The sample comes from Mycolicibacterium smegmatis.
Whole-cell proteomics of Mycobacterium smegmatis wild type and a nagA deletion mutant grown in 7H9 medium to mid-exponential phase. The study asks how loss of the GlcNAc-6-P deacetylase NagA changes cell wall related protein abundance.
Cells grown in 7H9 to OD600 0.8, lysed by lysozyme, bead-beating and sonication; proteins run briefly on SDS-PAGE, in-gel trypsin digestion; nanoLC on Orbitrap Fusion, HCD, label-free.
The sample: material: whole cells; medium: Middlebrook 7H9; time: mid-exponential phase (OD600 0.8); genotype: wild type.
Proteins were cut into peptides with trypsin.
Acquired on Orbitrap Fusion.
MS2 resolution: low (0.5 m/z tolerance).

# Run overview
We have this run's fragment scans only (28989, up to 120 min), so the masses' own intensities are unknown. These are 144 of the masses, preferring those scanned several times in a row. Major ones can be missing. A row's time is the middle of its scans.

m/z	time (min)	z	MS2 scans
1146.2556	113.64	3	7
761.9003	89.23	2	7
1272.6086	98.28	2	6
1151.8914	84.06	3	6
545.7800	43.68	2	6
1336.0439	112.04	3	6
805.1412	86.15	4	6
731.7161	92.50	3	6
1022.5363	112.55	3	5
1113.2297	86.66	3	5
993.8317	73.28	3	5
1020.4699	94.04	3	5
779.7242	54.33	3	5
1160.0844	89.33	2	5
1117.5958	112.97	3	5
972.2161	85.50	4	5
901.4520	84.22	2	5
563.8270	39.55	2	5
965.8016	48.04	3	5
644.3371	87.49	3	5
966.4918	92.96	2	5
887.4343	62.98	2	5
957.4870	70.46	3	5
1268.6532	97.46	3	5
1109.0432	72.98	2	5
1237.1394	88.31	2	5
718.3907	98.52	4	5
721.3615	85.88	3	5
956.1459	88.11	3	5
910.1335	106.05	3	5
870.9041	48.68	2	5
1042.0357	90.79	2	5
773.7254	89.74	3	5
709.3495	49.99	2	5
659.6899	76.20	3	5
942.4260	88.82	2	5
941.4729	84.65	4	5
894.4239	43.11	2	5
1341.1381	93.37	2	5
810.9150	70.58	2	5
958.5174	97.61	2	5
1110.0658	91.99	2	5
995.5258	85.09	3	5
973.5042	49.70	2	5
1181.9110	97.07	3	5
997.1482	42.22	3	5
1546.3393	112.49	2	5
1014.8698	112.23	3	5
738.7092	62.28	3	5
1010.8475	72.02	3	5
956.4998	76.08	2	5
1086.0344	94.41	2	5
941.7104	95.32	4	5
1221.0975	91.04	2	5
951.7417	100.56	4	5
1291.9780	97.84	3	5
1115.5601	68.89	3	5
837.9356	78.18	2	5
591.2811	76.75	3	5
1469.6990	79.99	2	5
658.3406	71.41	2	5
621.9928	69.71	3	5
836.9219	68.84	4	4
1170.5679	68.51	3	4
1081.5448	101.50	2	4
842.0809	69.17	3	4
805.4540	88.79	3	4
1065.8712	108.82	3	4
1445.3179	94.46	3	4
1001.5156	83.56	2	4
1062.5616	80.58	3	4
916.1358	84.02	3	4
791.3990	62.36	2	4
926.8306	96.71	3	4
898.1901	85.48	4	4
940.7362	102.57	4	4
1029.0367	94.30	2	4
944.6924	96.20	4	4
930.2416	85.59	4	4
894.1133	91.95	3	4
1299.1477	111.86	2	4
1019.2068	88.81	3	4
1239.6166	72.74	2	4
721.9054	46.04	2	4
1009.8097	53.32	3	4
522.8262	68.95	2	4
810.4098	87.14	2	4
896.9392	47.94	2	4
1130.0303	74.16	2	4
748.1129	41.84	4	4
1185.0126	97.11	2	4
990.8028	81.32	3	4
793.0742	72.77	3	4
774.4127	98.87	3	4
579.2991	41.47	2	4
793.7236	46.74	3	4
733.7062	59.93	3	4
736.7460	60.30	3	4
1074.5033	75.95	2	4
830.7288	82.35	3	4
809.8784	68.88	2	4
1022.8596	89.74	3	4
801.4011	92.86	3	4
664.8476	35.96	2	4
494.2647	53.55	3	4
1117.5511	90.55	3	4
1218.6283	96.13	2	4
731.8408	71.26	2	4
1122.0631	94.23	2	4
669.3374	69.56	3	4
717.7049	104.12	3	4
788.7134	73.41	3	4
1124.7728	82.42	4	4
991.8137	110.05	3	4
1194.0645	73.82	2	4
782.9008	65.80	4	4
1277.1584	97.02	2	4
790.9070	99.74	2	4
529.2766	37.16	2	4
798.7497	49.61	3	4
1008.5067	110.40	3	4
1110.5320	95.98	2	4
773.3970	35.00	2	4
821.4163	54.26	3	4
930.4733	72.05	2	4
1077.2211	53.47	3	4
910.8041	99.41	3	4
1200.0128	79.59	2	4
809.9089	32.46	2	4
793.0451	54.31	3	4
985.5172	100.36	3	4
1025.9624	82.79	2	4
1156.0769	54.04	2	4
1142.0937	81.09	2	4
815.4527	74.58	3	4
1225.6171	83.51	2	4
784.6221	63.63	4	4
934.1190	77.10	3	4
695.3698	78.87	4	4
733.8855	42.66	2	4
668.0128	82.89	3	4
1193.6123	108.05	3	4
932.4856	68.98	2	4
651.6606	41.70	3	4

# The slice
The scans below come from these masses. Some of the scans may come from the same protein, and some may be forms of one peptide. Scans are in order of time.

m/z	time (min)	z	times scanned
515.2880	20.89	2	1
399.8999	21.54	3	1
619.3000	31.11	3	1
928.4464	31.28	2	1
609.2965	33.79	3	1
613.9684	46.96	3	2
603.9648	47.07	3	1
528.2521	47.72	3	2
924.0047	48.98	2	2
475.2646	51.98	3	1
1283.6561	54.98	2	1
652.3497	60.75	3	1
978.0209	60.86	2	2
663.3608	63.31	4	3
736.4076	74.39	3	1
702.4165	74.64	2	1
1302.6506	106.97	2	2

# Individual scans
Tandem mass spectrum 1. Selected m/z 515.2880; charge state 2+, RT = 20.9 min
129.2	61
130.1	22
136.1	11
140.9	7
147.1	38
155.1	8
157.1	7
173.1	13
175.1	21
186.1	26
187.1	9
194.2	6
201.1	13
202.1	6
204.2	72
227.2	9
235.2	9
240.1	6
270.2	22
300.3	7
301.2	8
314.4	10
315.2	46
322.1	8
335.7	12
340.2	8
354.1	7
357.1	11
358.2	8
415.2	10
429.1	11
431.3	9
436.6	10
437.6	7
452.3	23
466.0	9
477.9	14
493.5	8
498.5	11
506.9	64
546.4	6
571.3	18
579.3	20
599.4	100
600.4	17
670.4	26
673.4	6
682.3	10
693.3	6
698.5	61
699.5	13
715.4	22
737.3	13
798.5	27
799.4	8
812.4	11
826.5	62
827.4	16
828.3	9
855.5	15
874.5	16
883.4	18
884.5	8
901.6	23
Putative peptide: AERLEVQGK (99%)
From: Energy-dependent translational throttle protein EttA (ettA, I7FI28)
Marked peaks: b5 (599.4) | y2 (204.2) | b7 (826.5) | y1-H2O (129.2) | b6 (698.5) | y3-NH3 (315.2) | y1 (147.1) | a7 (798.5) | y2-H2O (186.1) | a6 (670.4) | b4-H2O (452.3) | b8 (883.4) | b5 isotope (600.4) | b7 isotope (827.4) | a8 (855.5) | b2 (201.1) | b6 isotope (699.5) | a2 (173.1) | b3 (357.1) | y4 (431.3) | b3-NH3 (340.2) | b8 isotope (884.5) | b5++ (300.3) | y6 (673.4)

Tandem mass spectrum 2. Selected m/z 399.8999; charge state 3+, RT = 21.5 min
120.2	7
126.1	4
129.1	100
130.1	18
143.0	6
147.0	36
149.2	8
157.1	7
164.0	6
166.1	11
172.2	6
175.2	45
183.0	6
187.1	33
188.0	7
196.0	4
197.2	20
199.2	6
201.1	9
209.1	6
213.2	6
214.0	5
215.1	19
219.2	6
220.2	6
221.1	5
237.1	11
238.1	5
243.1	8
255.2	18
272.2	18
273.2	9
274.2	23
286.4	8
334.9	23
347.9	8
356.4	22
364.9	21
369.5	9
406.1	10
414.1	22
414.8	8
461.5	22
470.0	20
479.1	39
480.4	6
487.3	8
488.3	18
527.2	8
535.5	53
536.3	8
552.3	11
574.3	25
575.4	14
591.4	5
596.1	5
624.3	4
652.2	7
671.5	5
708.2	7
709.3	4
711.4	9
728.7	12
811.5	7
Putative peptide: KIEVHYRPR (99%)
From: Aldehyde dehydrogenase (MSMEG_0889, A0QQV4)
Marked peaks: y8++ (535.5) | y1 (175.2) | y7++ (479.1) | y5++ (364.9) | y2 (272.2) | y2-NH3 (255.2) | y4 (591.4)

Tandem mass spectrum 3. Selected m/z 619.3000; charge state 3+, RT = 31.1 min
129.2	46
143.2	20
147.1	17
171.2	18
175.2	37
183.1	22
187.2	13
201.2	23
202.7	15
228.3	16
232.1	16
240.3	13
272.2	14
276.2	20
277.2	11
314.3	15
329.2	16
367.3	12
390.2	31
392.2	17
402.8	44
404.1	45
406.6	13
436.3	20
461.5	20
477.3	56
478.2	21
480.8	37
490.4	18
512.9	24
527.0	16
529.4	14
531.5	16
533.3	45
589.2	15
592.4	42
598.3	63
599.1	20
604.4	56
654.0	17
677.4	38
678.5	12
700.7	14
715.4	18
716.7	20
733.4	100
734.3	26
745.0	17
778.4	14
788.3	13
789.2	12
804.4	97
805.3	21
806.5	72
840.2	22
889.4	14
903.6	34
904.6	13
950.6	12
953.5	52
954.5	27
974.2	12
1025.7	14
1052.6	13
Putative peptide: LDRYEEM[Oxidation]VAEAEKTR (99%)
From: Energy-dependent translational throttle protein EttA (ettA, I7FI28)
Marked peaks: y6 (733.4) | y7 (804.4) | b6 (806.5) | y5 (604.4) | b7++ (477.3) | b7 (953.5) | y3 or b6++ (404.1) | y4 (533.3) | y7++ (402.8) | b5 (677.4) | y1 (175.2) | y8 (903.6) | b7 isotope (954.5) | y6 isotope (734.3) | a2 (201.2) | y7 isotope (805.3) | y2 (276.2) | b8++ (527.0) | y3++ (202.7) | a6 (778.4) | y8 isotope (904.6) | b8 (1052.6) | b5 isotope (678.5) | y6++ or b3-H2O (367.3)

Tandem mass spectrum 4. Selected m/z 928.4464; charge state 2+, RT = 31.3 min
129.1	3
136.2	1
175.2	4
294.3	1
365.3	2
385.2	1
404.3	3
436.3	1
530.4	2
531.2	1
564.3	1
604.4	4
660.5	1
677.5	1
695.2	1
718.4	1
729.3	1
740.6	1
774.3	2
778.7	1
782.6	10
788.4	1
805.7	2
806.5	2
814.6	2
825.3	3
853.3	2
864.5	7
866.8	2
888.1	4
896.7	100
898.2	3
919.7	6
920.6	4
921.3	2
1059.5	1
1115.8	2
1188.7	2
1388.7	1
Putative peptide: LDRYEEM[Oxidation]VAEAEKTR (99%)
From: Energy-dependent translational throttle protein EttA (ettA, I7FI28)
Marked peaks: precursor-H2O++ (919.7) | y1 (175.2) | y5 (604.4) | y3 (404.3) | y13++ (814.6) | b4-H2O (530.4) | imm Y (136.2)

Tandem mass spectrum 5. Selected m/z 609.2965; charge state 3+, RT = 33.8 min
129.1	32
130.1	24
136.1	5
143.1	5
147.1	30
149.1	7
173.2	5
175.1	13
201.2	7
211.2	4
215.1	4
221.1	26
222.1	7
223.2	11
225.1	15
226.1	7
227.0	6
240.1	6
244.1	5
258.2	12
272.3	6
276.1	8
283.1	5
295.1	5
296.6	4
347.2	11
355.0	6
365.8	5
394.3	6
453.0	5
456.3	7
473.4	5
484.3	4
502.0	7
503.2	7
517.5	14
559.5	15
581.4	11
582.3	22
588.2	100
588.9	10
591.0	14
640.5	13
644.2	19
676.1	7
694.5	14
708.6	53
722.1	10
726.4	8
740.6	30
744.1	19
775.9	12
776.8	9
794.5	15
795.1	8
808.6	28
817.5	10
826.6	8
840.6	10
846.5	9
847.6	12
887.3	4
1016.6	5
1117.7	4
Putative peptide: ARLDRYEEM[Oxidation]VAEAEK (99%)
From: Energy-dependent translational throttle protein EttA (ettA, I7FI28)
Marked peaks: y1-H2O (129.1) | b12++ (740.6) | y1 (147.1) | b9++ (591.0) | b8++ or y9-H2O++ (517.5) | b10++ (640.5) | b13++ (775.9) | y2-H2O (258.2) | y3 (347.2) | b14++ (840.6) | y2 (276.1) | b11++ (676.1) | b4 (456.3) | imm Y (136.1) | b2-NH3 (211.2)

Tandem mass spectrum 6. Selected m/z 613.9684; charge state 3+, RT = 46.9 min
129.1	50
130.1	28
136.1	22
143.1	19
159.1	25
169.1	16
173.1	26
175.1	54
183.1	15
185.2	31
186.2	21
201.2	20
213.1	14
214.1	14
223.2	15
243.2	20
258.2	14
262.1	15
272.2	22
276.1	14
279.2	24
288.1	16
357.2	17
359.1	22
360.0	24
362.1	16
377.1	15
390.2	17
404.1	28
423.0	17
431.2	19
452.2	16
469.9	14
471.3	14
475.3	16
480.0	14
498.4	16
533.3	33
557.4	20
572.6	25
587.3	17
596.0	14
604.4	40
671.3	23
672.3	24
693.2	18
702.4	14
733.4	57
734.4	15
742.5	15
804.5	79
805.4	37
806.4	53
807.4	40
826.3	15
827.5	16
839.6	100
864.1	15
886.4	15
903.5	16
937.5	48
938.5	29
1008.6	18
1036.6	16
Compared with scan 3, the neutral mass is about 15.99 Da lighter. Shared peaks include scan 3's y1, y2, y4, y5, y6, y7 and y8. Moved by the same mass: that scan's b7 to 937.5, b8 to 1036.6.
Putative peptide: LDRYEEMVAEAEKTR (99%)
From: Energy-dependent translational throttle protein EttA (ettA, I7FI28)
Marked peaks: y7 (804.5) | y6 (733.4) | y1 (175.1) | b6 or y13++ (806.4) | b7 (937.5) | y5 (604.4) | y7 isotope (805.4) | y4 (533.3) | b7 isotope (938.5) | y3 or b6++ (404.1) | imm Y (136.1) | a2 (201.2) | a3 (357.2) | y5-NH3 (587.3) | b8 (1036.6) | y8++ (452.2) | y8 (903.5) | y14++ (864.1) | y8-NH3 (886.4) | y6 isotope (734.4) | y2-H2O (258.2) | y2 (276.1)

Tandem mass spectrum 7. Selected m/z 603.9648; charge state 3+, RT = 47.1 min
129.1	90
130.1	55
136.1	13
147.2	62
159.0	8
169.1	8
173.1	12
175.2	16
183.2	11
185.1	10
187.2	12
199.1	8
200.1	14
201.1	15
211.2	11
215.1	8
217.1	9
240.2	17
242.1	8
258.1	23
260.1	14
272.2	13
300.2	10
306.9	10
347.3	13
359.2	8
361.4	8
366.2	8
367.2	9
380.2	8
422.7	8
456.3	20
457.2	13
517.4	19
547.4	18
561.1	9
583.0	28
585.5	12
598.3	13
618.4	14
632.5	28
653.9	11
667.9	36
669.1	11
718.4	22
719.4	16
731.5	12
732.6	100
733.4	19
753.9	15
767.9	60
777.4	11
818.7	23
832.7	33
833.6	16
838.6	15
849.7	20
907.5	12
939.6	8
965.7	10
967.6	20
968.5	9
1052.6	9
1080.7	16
Against scan 5, the neutral mass is about 16.00 Da lighter. The peaks in common include that scan's b4, y1 and y3. Shifted by that mass, divided by the ion's charge: that scan's b9++ to 583.0, b10++ to 632.5, b11++ to 667.9, b12++ to 732.6, b13++ to 767.9.
Putative peptide: ARLDRYEEMVAEAEK (99%)
From: Energy-dependent translational throttle protein EttA (ettA, I7FI28)
Marked peaks: b12++ (732.6) | y1-H2O (129.1) | y1 (147.2) | b13++ (767.9) | b11++ (667.9) | b14++ (832.7) | b10++ (632.5) | b9++ (583.0) | b4 (456.3) | b8++ (517.4) | y5 (547.4) | y3 (347.3) | imm Y (136.1) | precursor-H2O+++ (598.3) | y7 (777.4) | b2-NH3 (211.2) | b5++ (306.9) | y7-H2O++ (380.2)

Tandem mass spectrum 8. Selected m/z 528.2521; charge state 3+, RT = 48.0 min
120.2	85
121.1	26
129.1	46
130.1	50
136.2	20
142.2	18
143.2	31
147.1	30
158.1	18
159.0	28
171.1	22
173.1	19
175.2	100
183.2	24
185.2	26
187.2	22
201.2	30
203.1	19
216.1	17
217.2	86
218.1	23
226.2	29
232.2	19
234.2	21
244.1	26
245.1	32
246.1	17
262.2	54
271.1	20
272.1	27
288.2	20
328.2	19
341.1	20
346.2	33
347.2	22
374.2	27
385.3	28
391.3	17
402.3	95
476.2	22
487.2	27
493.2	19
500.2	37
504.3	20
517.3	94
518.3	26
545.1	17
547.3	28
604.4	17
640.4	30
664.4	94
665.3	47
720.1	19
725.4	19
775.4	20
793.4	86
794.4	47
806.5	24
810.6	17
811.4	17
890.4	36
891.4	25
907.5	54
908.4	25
Putative peptide: LDRYEEMVAEAEK (90%)
From: Energy-dependent translational throttle protein EttA (ettA, I7FI28)
Marked peaks: y1-H2O (129.1) | a2 (201.2) | y1 (147.1) | y5 (547.3) | b3 (385.3) | b6 (806.5) | y4 (476.2) | imm Y (136.2)

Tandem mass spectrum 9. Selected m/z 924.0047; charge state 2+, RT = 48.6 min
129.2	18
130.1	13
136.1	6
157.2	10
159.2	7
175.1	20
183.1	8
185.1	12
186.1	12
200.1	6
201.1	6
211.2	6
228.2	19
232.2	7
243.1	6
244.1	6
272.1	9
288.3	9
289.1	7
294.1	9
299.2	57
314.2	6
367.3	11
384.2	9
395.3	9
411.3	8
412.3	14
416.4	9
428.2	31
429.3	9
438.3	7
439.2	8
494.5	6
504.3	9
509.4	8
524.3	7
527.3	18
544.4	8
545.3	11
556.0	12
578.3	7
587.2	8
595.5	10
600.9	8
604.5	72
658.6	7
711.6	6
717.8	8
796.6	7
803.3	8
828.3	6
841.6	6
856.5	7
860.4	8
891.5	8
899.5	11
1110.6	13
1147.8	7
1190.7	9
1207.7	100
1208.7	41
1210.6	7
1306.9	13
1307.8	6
Putative peptide: INAIEVPPNAGPELEKR (99%)
From: Antibiotic biosynthesis monooxygenase (MSMEI_5928, I7GFE7)
Marked peaks: y11 (1207.7) | y11++ (604.5) | b3 (299.2) | y11 isotope (1208.7) | y1 (175.1) | b2 (228.2) | y4-H2O (527.3) | b4 (412.3) | y12 (1306.9) | y10 (1110.6) | y10++ (556.0) | y8 (899.5) | y4 (545.3) | y11-H2O++ (595.5) | y1-H2O (157.2) | b4-NH3 (395.3) | y11-NH3 (1190.7) | a4 (384.2) | b5-NH3 (524.3) | y12 isotope (1307.8) | a2 (200.1) | b2-NH3 (211.2)

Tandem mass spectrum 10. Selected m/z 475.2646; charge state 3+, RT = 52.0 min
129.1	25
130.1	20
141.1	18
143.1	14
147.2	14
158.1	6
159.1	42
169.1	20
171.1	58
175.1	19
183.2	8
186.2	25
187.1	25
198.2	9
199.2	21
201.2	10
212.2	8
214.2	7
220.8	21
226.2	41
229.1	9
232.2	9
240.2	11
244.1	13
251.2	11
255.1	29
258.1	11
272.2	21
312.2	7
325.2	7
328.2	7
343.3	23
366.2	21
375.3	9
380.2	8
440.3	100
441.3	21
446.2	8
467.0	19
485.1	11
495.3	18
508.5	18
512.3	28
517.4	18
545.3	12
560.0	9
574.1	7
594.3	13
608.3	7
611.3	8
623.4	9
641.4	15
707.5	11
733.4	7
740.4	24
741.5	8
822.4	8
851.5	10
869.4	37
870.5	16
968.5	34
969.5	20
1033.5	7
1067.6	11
Putative peptide: LGSVVVEVEHLDK (99%)
From: Energy-dependent translational throttle protein EttA (ettA, I7FI28)
Marked peaks: b2 (171.1) | y7 (869.4) | y8 (968.5) | y4 (512.3) | y1-H2O (129.1) | y6 (740.4) | y8 isotope (969.5) | y4-NH3 (495.3) | y7 isotope (870.5) | y5 (641.4) | y1 (147.2) | a2 (143.1) | b3-H2O (240.2) | b3 (258.1) | y8++ (485.1) | y9 (1067.6) | y7-H2O (851.5) | y3 (375.3) | y6 isotope (741.5)

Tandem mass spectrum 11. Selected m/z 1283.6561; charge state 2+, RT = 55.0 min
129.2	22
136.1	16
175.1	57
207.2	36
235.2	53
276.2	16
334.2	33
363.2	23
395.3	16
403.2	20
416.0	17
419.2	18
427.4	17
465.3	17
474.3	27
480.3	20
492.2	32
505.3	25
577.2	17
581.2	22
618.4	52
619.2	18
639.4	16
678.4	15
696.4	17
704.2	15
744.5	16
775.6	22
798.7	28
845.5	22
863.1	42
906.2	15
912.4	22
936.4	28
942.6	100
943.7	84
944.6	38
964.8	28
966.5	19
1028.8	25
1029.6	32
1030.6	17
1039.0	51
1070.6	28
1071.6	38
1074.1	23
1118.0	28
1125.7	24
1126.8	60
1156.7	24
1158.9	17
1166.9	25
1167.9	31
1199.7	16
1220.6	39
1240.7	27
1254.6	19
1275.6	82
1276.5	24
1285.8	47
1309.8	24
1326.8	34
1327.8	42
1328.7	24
Putative peptide: AYVSAFGFKGPDQQKPAGVLSGGER (99%)
From: Energy-dependent translational throttle protein EttA (ettA, I7FI28)
Marked peaks: y10 (942.6) | y1 (175.1) | b2 (235.2) | y6 (618.4) | a2 (207.2) | y13 (1326.8) | b3 (334.2) | b5 (492.2) | y16++ (798.7) | y19++ (964.8) | y11 (1070.6) | b12 (1240.7) | b5-H2O (474.3) | y5 (505.3) | y23++ (1166.9) | y13-NH3 (1309.8) | b11 (1125.7) | y9 (845.5) | b4-H2O (403.2) | y6 isotope (619.2) | b7 (696.4) | imm Y (136.1) | b6 (639.4) | b7-H2O (678.4)

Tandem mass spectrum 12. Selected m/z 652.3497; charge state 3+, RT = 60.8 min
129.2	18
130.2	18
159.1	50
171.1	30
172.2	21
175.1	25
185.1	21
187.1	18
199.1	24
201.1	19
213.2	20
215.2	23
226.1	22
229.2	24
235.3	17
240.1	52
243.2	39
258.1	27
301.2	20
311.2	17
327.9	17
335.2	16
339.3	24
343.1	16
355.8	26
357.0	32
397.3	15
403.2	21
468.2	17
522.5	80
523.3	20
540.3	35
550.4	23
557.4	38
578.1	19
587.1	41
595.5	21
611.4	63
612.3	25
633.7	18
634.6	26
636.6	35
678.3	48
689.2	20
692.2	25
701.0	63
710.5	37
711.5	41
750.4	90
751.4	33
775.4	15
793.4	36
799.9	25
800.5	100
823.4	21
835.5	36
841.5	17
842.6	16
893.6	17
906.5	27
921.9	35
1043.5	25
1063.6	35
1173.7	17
Against scan 10, the neutral mass is about 531.26 Da heavier. Recurring here: scan 10's b2 and b3. Shifted by that mass, divided by the ion's charge: scan 10's y1 to 678.3 (y6 here), y3 to 906.5 (y8 here), y4 to 1043.5 (y9 here), y8++ to 750.4 (y13++ here).
Putative peptide: LGSVVVEVEHLDKGFNGR (99%)
From: Energy-dependent translational throttle protein EttA (ettA, I7FI28)
Marked peaks: y13++ (750.4) | y9++ (522.5) | y12++ (701.0) | b3-H2O (240.1) | y6 (678.3) | y10++ (587.1) | y7 (793.4) | y17++ (921.9) | y11++ (636.6) | b4 (357.0) | b2 (171.1) | y8 (906.5) | b3 (258.1) | y1 (175.1) | y14++ (799.9) | y9 (1043.5) | y5 (550.4) | y7-H2O (775.4) | y7++ (397.3)

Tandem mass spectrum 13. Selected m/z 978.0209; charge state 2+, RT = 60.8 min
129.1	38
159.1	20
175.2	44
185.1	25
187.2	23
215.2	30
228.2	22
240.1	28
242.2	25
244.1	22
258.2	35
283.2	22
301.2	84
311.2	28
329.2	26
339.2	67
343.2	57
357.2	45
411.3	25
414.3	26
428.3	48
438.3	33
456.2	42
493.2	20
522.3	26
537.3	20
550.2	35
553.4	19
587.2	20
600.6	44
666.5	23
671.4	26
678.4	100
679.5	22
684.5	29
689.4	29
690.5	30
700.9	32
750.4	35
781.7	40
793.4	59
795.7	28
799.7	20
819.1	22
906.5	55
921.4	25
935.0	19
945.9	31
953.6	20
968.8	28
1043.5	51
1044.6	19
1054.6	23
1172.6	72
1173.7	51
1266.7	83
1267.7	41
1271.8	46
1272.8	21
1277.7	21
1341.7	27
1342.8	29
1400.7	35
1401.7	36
Same neutral mass as scan 12, in a different charge state and at about the same time. The peaks in common include scan 12's y6, y7, y8, y9, y9++, y12++, y13++ and y17++.
Putative peptide: LGSVVVEVEHLDKGFNGR (99%)
From: Energy-dependent translational throttle protein EttA (ettA, I7FI28)
Marked peaks: y6 (678.4) | y10 (1172.6) | b4-H2O (339.2) | y7 (793.4) | y8 (906.5) | y9 (1043.5) | y10 isotope (1173.7) | a5 (428.3) | y11 (1271.8) | b4 (357.2) | y1 (175.2) | b5 (456.2) | y12 isotope (1401.7) | y12 (1400.7) | b3 (258.2) | y5 (550.2) | y13++ (750.4) | b5-H2O (438.3) | y12++ (700.9) | y2-NH3 (215.2) | b7 (684.5) | b3-H2O (240.1) | y3-NH3 or a4 (329.2) | y9++ (522.3) | y17++ (921.4) | b7-H2O (666.5) | y6 isotope (679.5) | y11 isotope (1272.8) | b12 (1277.7) | b6-H2O (537.3) | y4 (493.2) | y9 isotope (1044.6)

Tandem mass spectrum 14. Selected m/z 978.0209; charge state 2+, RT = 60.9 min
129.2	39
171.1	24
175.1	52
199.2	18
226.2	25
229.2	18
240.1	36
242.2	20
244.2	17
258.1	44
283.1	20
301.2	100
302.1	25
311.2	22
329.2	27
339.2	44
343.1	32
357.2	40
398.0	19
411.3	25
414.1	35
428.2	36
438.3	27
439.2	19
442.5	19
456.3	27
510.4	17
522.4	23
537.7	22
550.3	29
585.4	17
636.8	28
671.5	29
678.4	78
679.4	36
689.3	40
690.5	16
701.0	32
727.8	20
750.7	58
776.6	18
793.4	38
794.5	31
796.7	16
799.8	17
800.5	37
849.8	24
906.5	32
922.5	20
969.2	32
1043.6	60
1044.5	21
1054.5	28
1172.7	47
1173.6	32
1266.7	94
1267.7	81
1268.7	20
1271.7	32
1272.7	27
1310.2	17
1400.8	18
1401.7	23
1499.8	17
Same precursor as scan 13 and at about the same time. Recurring here: scan 13's y8, y9, y9++, y10, y11, y12, y12++ and y13++.
Putative peptide: LGSVVVEVEHLDKGFNGR (99%)
From: Energy-dependent translational throttle protein EttA (ettA, I7FI28)
Marked peaks: y6 (678.4) | y9 (1043.6) | y13++ (750.7) | y1 (175.1) | y10 (1172.7) | b4-H2O (339.2) | b3 (258.1) | b4 (357.2) | y7 (793.4) | b3-H2O (240.1) | y6 isotope (679.4) | y8 (906.5) | y11 (1271.7) | y10 isotope (1173.6) | precursor-H2O++ (969.2) | y12++ (701.0) | y5 (550.3) | y11++ (636.8) | b5 (456.3) | b5-H2O (438.3) | y11 isotope (1272.7) | y3-NH3 or a4 (329.2) | b2 (171.1) | y9++ (522.4) | y9 isotope (1044.5) | y12 (1400.8) | y13 (1499.8)

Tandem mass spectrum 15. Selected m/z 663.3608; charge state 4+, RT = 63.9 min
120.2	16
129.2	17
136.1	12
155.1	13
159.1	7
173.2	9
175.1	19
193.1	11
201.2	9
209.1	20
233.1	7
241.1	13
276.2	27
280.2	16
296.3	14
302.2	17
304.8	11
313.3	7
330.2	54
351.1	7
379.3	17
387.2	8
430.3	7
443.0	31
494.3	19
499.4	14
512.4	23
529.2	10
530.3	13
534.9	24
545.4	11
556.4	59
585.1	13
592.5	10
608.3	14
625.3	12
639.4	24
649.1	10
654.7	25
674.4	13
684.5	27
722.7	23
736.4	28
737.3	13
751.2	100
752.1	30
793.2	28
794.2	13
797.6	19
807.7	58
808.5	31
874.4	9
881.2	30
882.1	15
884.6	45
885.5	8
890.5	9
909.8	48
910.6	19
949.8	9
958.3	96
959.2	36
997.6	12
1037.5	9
Putative peptide: AHAVDNQPGFLGFQLLRPVKGETR (99%)
From: Antibiotic biosynthesis monooxygenase (MSMEI_5928, I7GFE7)
Marked peaks: y13++ (751.2) | y17++ (958.3) | y14++ (807.7) | y16++ (909.8) | y15++ (881.2) | b7 (736.4) | y2 (276.2) | y17+++ (639.4) | y12++ (722.7) | b2 (209.1) | y1 (175.1) | b5 (494.3) | b4 (379.3) | b3 (280.2) | imm F (120.2) | b6 (608.3) | b7 isotope (737.3) | y10++ (585.1) | b6++ (304.8) | b10 (1037.5) | b9 (890.5) | y3-H2O (387.2) | a4 (351.1)

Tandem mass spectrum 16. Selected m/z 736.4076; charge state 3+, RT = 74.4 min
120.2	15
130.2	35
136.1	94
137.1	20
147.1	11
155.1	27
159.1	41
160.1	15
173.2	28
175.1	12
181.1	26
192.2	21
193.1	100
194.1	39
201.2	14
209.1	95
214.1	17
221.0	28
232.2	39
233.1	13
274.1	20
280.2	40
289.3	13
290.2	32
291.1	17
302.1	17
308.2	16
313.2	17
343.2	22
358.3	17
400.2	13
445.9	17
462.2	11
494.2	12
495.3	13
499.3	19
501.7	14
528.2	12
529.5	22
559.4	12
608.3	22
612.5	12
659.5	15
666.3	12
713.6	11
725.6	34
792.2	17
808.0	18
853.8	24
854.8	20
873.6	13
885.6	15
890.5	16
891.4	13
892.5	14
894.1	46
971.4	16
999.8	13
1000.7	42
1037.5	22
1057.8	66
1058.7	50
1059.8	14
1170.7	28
Against scan 15, the neutral mass is about 443.21 Da lighter. The peaks in common include scan 15's b2, b3, b5, b6, b9 and b10. Moved by the same mass, divided by the ion's charge: scan 15's y13++ to 529.5 (y9++ here), y15++ to 659.5 (y11++ here).
Putative peptide: AHAVDNQPGFLGFQLLRPVK (99%)
From: Antibiotic biosynthesis monooxygenase (MSMEI_5928, I7GFE7)
Marked peaks: b2 (209.1) | y9 (1057.8) | y9 isotope (1058.7) | y8 (1000.7) | b3 (280.2) | y1-NH3 (130.2) | y6 (725.6) | y10 (1170.7) | a2 (181.1) | y9++ (529.5) | y3 (343.2) | b10 (1037.5) | b6 (608.3) | y4 (499.3) | b9++ (445.9) | b9 (890.5) | imm F (120.2) | y11++ (659.5) | y5 (612.5) | b5 (494.2) | y1 (147.1)

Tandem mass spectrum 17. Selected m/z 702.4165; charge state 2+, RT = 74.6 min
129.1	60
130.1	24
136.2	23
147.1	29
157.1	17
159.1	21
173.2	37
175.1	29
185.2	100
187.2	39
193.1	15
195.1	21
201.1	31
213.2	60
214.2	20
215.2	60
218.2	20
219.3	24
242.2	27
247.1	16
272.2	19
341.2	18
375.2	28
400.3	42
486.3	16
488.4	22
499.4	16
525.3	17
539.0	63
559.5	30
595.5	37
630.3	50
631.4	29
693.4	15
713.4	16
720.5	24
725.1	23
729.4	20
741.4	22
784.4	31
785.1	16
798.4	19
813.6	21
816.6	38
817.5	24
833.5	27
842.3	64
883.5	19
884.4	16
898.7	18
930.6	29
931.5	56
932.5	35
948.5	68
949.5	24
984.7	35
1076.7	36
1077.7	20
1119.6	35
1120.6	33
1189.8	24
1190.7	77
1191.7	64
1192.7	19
Putative peptide: TLIKDLSFTLPR (99%)
From: Energy-dependent translational throttle protein EttA (ettA, I7FI28)
Marked peaks: y8 (948.5) | y9++ (539.0) | b2 (215.2) | a2 (187.2) | y10++ (595.5) | y9 (1076.7) | y1 (175.1) | y8-H2O (930.6) | y7 (833.5) | y8 isotope (949.5) | y6 (720.5) | y10 (1189.8) | y9 isotope (1077.7) | y2 (272.2) | y1-H2O (157.1) | y4 (486.3) | precursor-H2O++ (693.4)

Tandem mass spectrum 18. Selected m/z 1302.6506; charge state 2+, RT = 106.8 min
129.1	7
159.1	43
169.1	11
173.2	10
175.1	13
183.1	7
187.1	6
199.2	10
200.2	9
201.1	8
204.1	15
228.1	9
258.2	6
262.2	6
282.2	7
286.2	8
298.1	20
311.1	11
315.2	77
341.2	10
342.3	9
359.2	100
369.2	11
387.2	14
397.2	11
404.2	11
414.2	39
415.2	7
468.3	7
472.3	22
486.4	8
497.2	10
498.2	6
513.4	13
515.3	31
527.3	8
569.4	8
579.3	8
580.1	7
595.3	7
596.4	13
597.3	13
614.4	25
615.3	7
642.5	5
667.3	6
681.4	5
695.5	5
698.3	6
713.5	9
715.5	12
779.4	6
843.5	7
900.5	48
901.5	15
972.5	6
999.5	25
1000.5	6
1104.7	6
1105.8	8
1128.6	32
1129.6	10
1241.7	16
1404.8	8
Putative peptide: TVWQVVSDGLDYIEVGQNEIPSR (99%)
From: Energy-dependent translational throttle protein EttA (ettA, I7FI28)
Marked peaks: y3 or a3 (359.2) | y8 (900.5) | imm W (159.1) | y10 (1128.6) | b4 (515.3) | b5 (614.4) | y9 (999.5) | y4 (472.3) | y11 (1241.7) | y8 isotope (901.5) | b3 (387.2) | b5-NH3 (597.3) | b5-H2O (596.4) | y1 (175.1) | y6 (715.5) | b3-H2O (369.2) | y10 isotope (1129.6) | b4-H2O (497.2) | y3-H2O (341.2) | a2 (173.2) | b6 (713.5) | b2 (201.1) | y12 (1404.8) | y7 (843.5) | b5 isotope (615.3) | b2-H2O (183.1) | y2 (262.2) | b9 (972.5) | y9 isotope (1000.5) | y6-NH3 (698.3) | b6-H2O (695.5)

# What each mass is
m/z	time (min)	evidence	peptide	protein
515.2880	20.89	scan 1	AERLEVQGK	ettA
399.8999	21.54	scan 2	KIEVHYRPR	Aldehyde dehydrogenase (A0QQV4)
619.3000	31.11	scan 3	LDRYEEM[Oxidation]VAEAEKTR	ettA
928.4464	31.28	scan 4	LDRYEEM[Oxidation]VAEAEKTR	ettA
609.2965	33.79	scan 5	ARLDRYEEM[Oxidation]VAEAEK	ettA
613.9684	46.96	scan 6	LDRYEEMVAEAEKTR	ettA
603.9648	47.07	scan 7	ARLDRYEEMVAEAEK	ettA
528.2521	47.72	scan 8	LDRYEEMVAEAEK	ettA
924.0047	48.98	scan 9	INAIEVPPNAGPELEKR	Antibiotic biosynthesis monooxygenase (I7GFE7)
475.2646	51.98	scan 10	LGSVVVEVEHLDK	ettA
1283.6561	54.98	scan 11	AYVSAFGFKGPDQQKPAGVLSGGER	ettA
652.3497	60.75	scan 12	LGSVVVEVEHLDKGFNGR	ettA
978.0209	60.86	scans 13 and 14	LGSVVVEVEHLDKGFNGR	ettA
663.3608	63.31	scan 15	AHAVDNQPGFLGFQLLRPVKGETR	Antibiotic biosynthesis monooxygenase (I7GFE7)
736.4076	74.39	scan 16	AHAVDNQPGFLGFQLLRPVK	Antibiotic biosynthesis monooxygenase (I7GFE7)
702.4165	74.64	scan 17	TLIKDLSFTLPR	ettA
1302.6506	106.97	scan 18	TVWQVVSDGLDYIEVGQNEIPSR	ettA

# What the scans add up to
- Scans 1, 3, 4, 5, 6, 7, 8, 10, 11, 12, 13, 14, 17 and 18: 9 peptides of Energy-dependent translational throttle protein EttA (ettA, I7FI28). These scans cover residues 248-256, 285-301, 316-345 and 400-447 of its 557 residues.
- Scans 9, 15 and 16: 3 peptides of Antibiotic biosynthesis monooxygenase (MSMEI_5928, I7GFE7). These scans cover residues 6-22 and 27-50 of its 105 residues.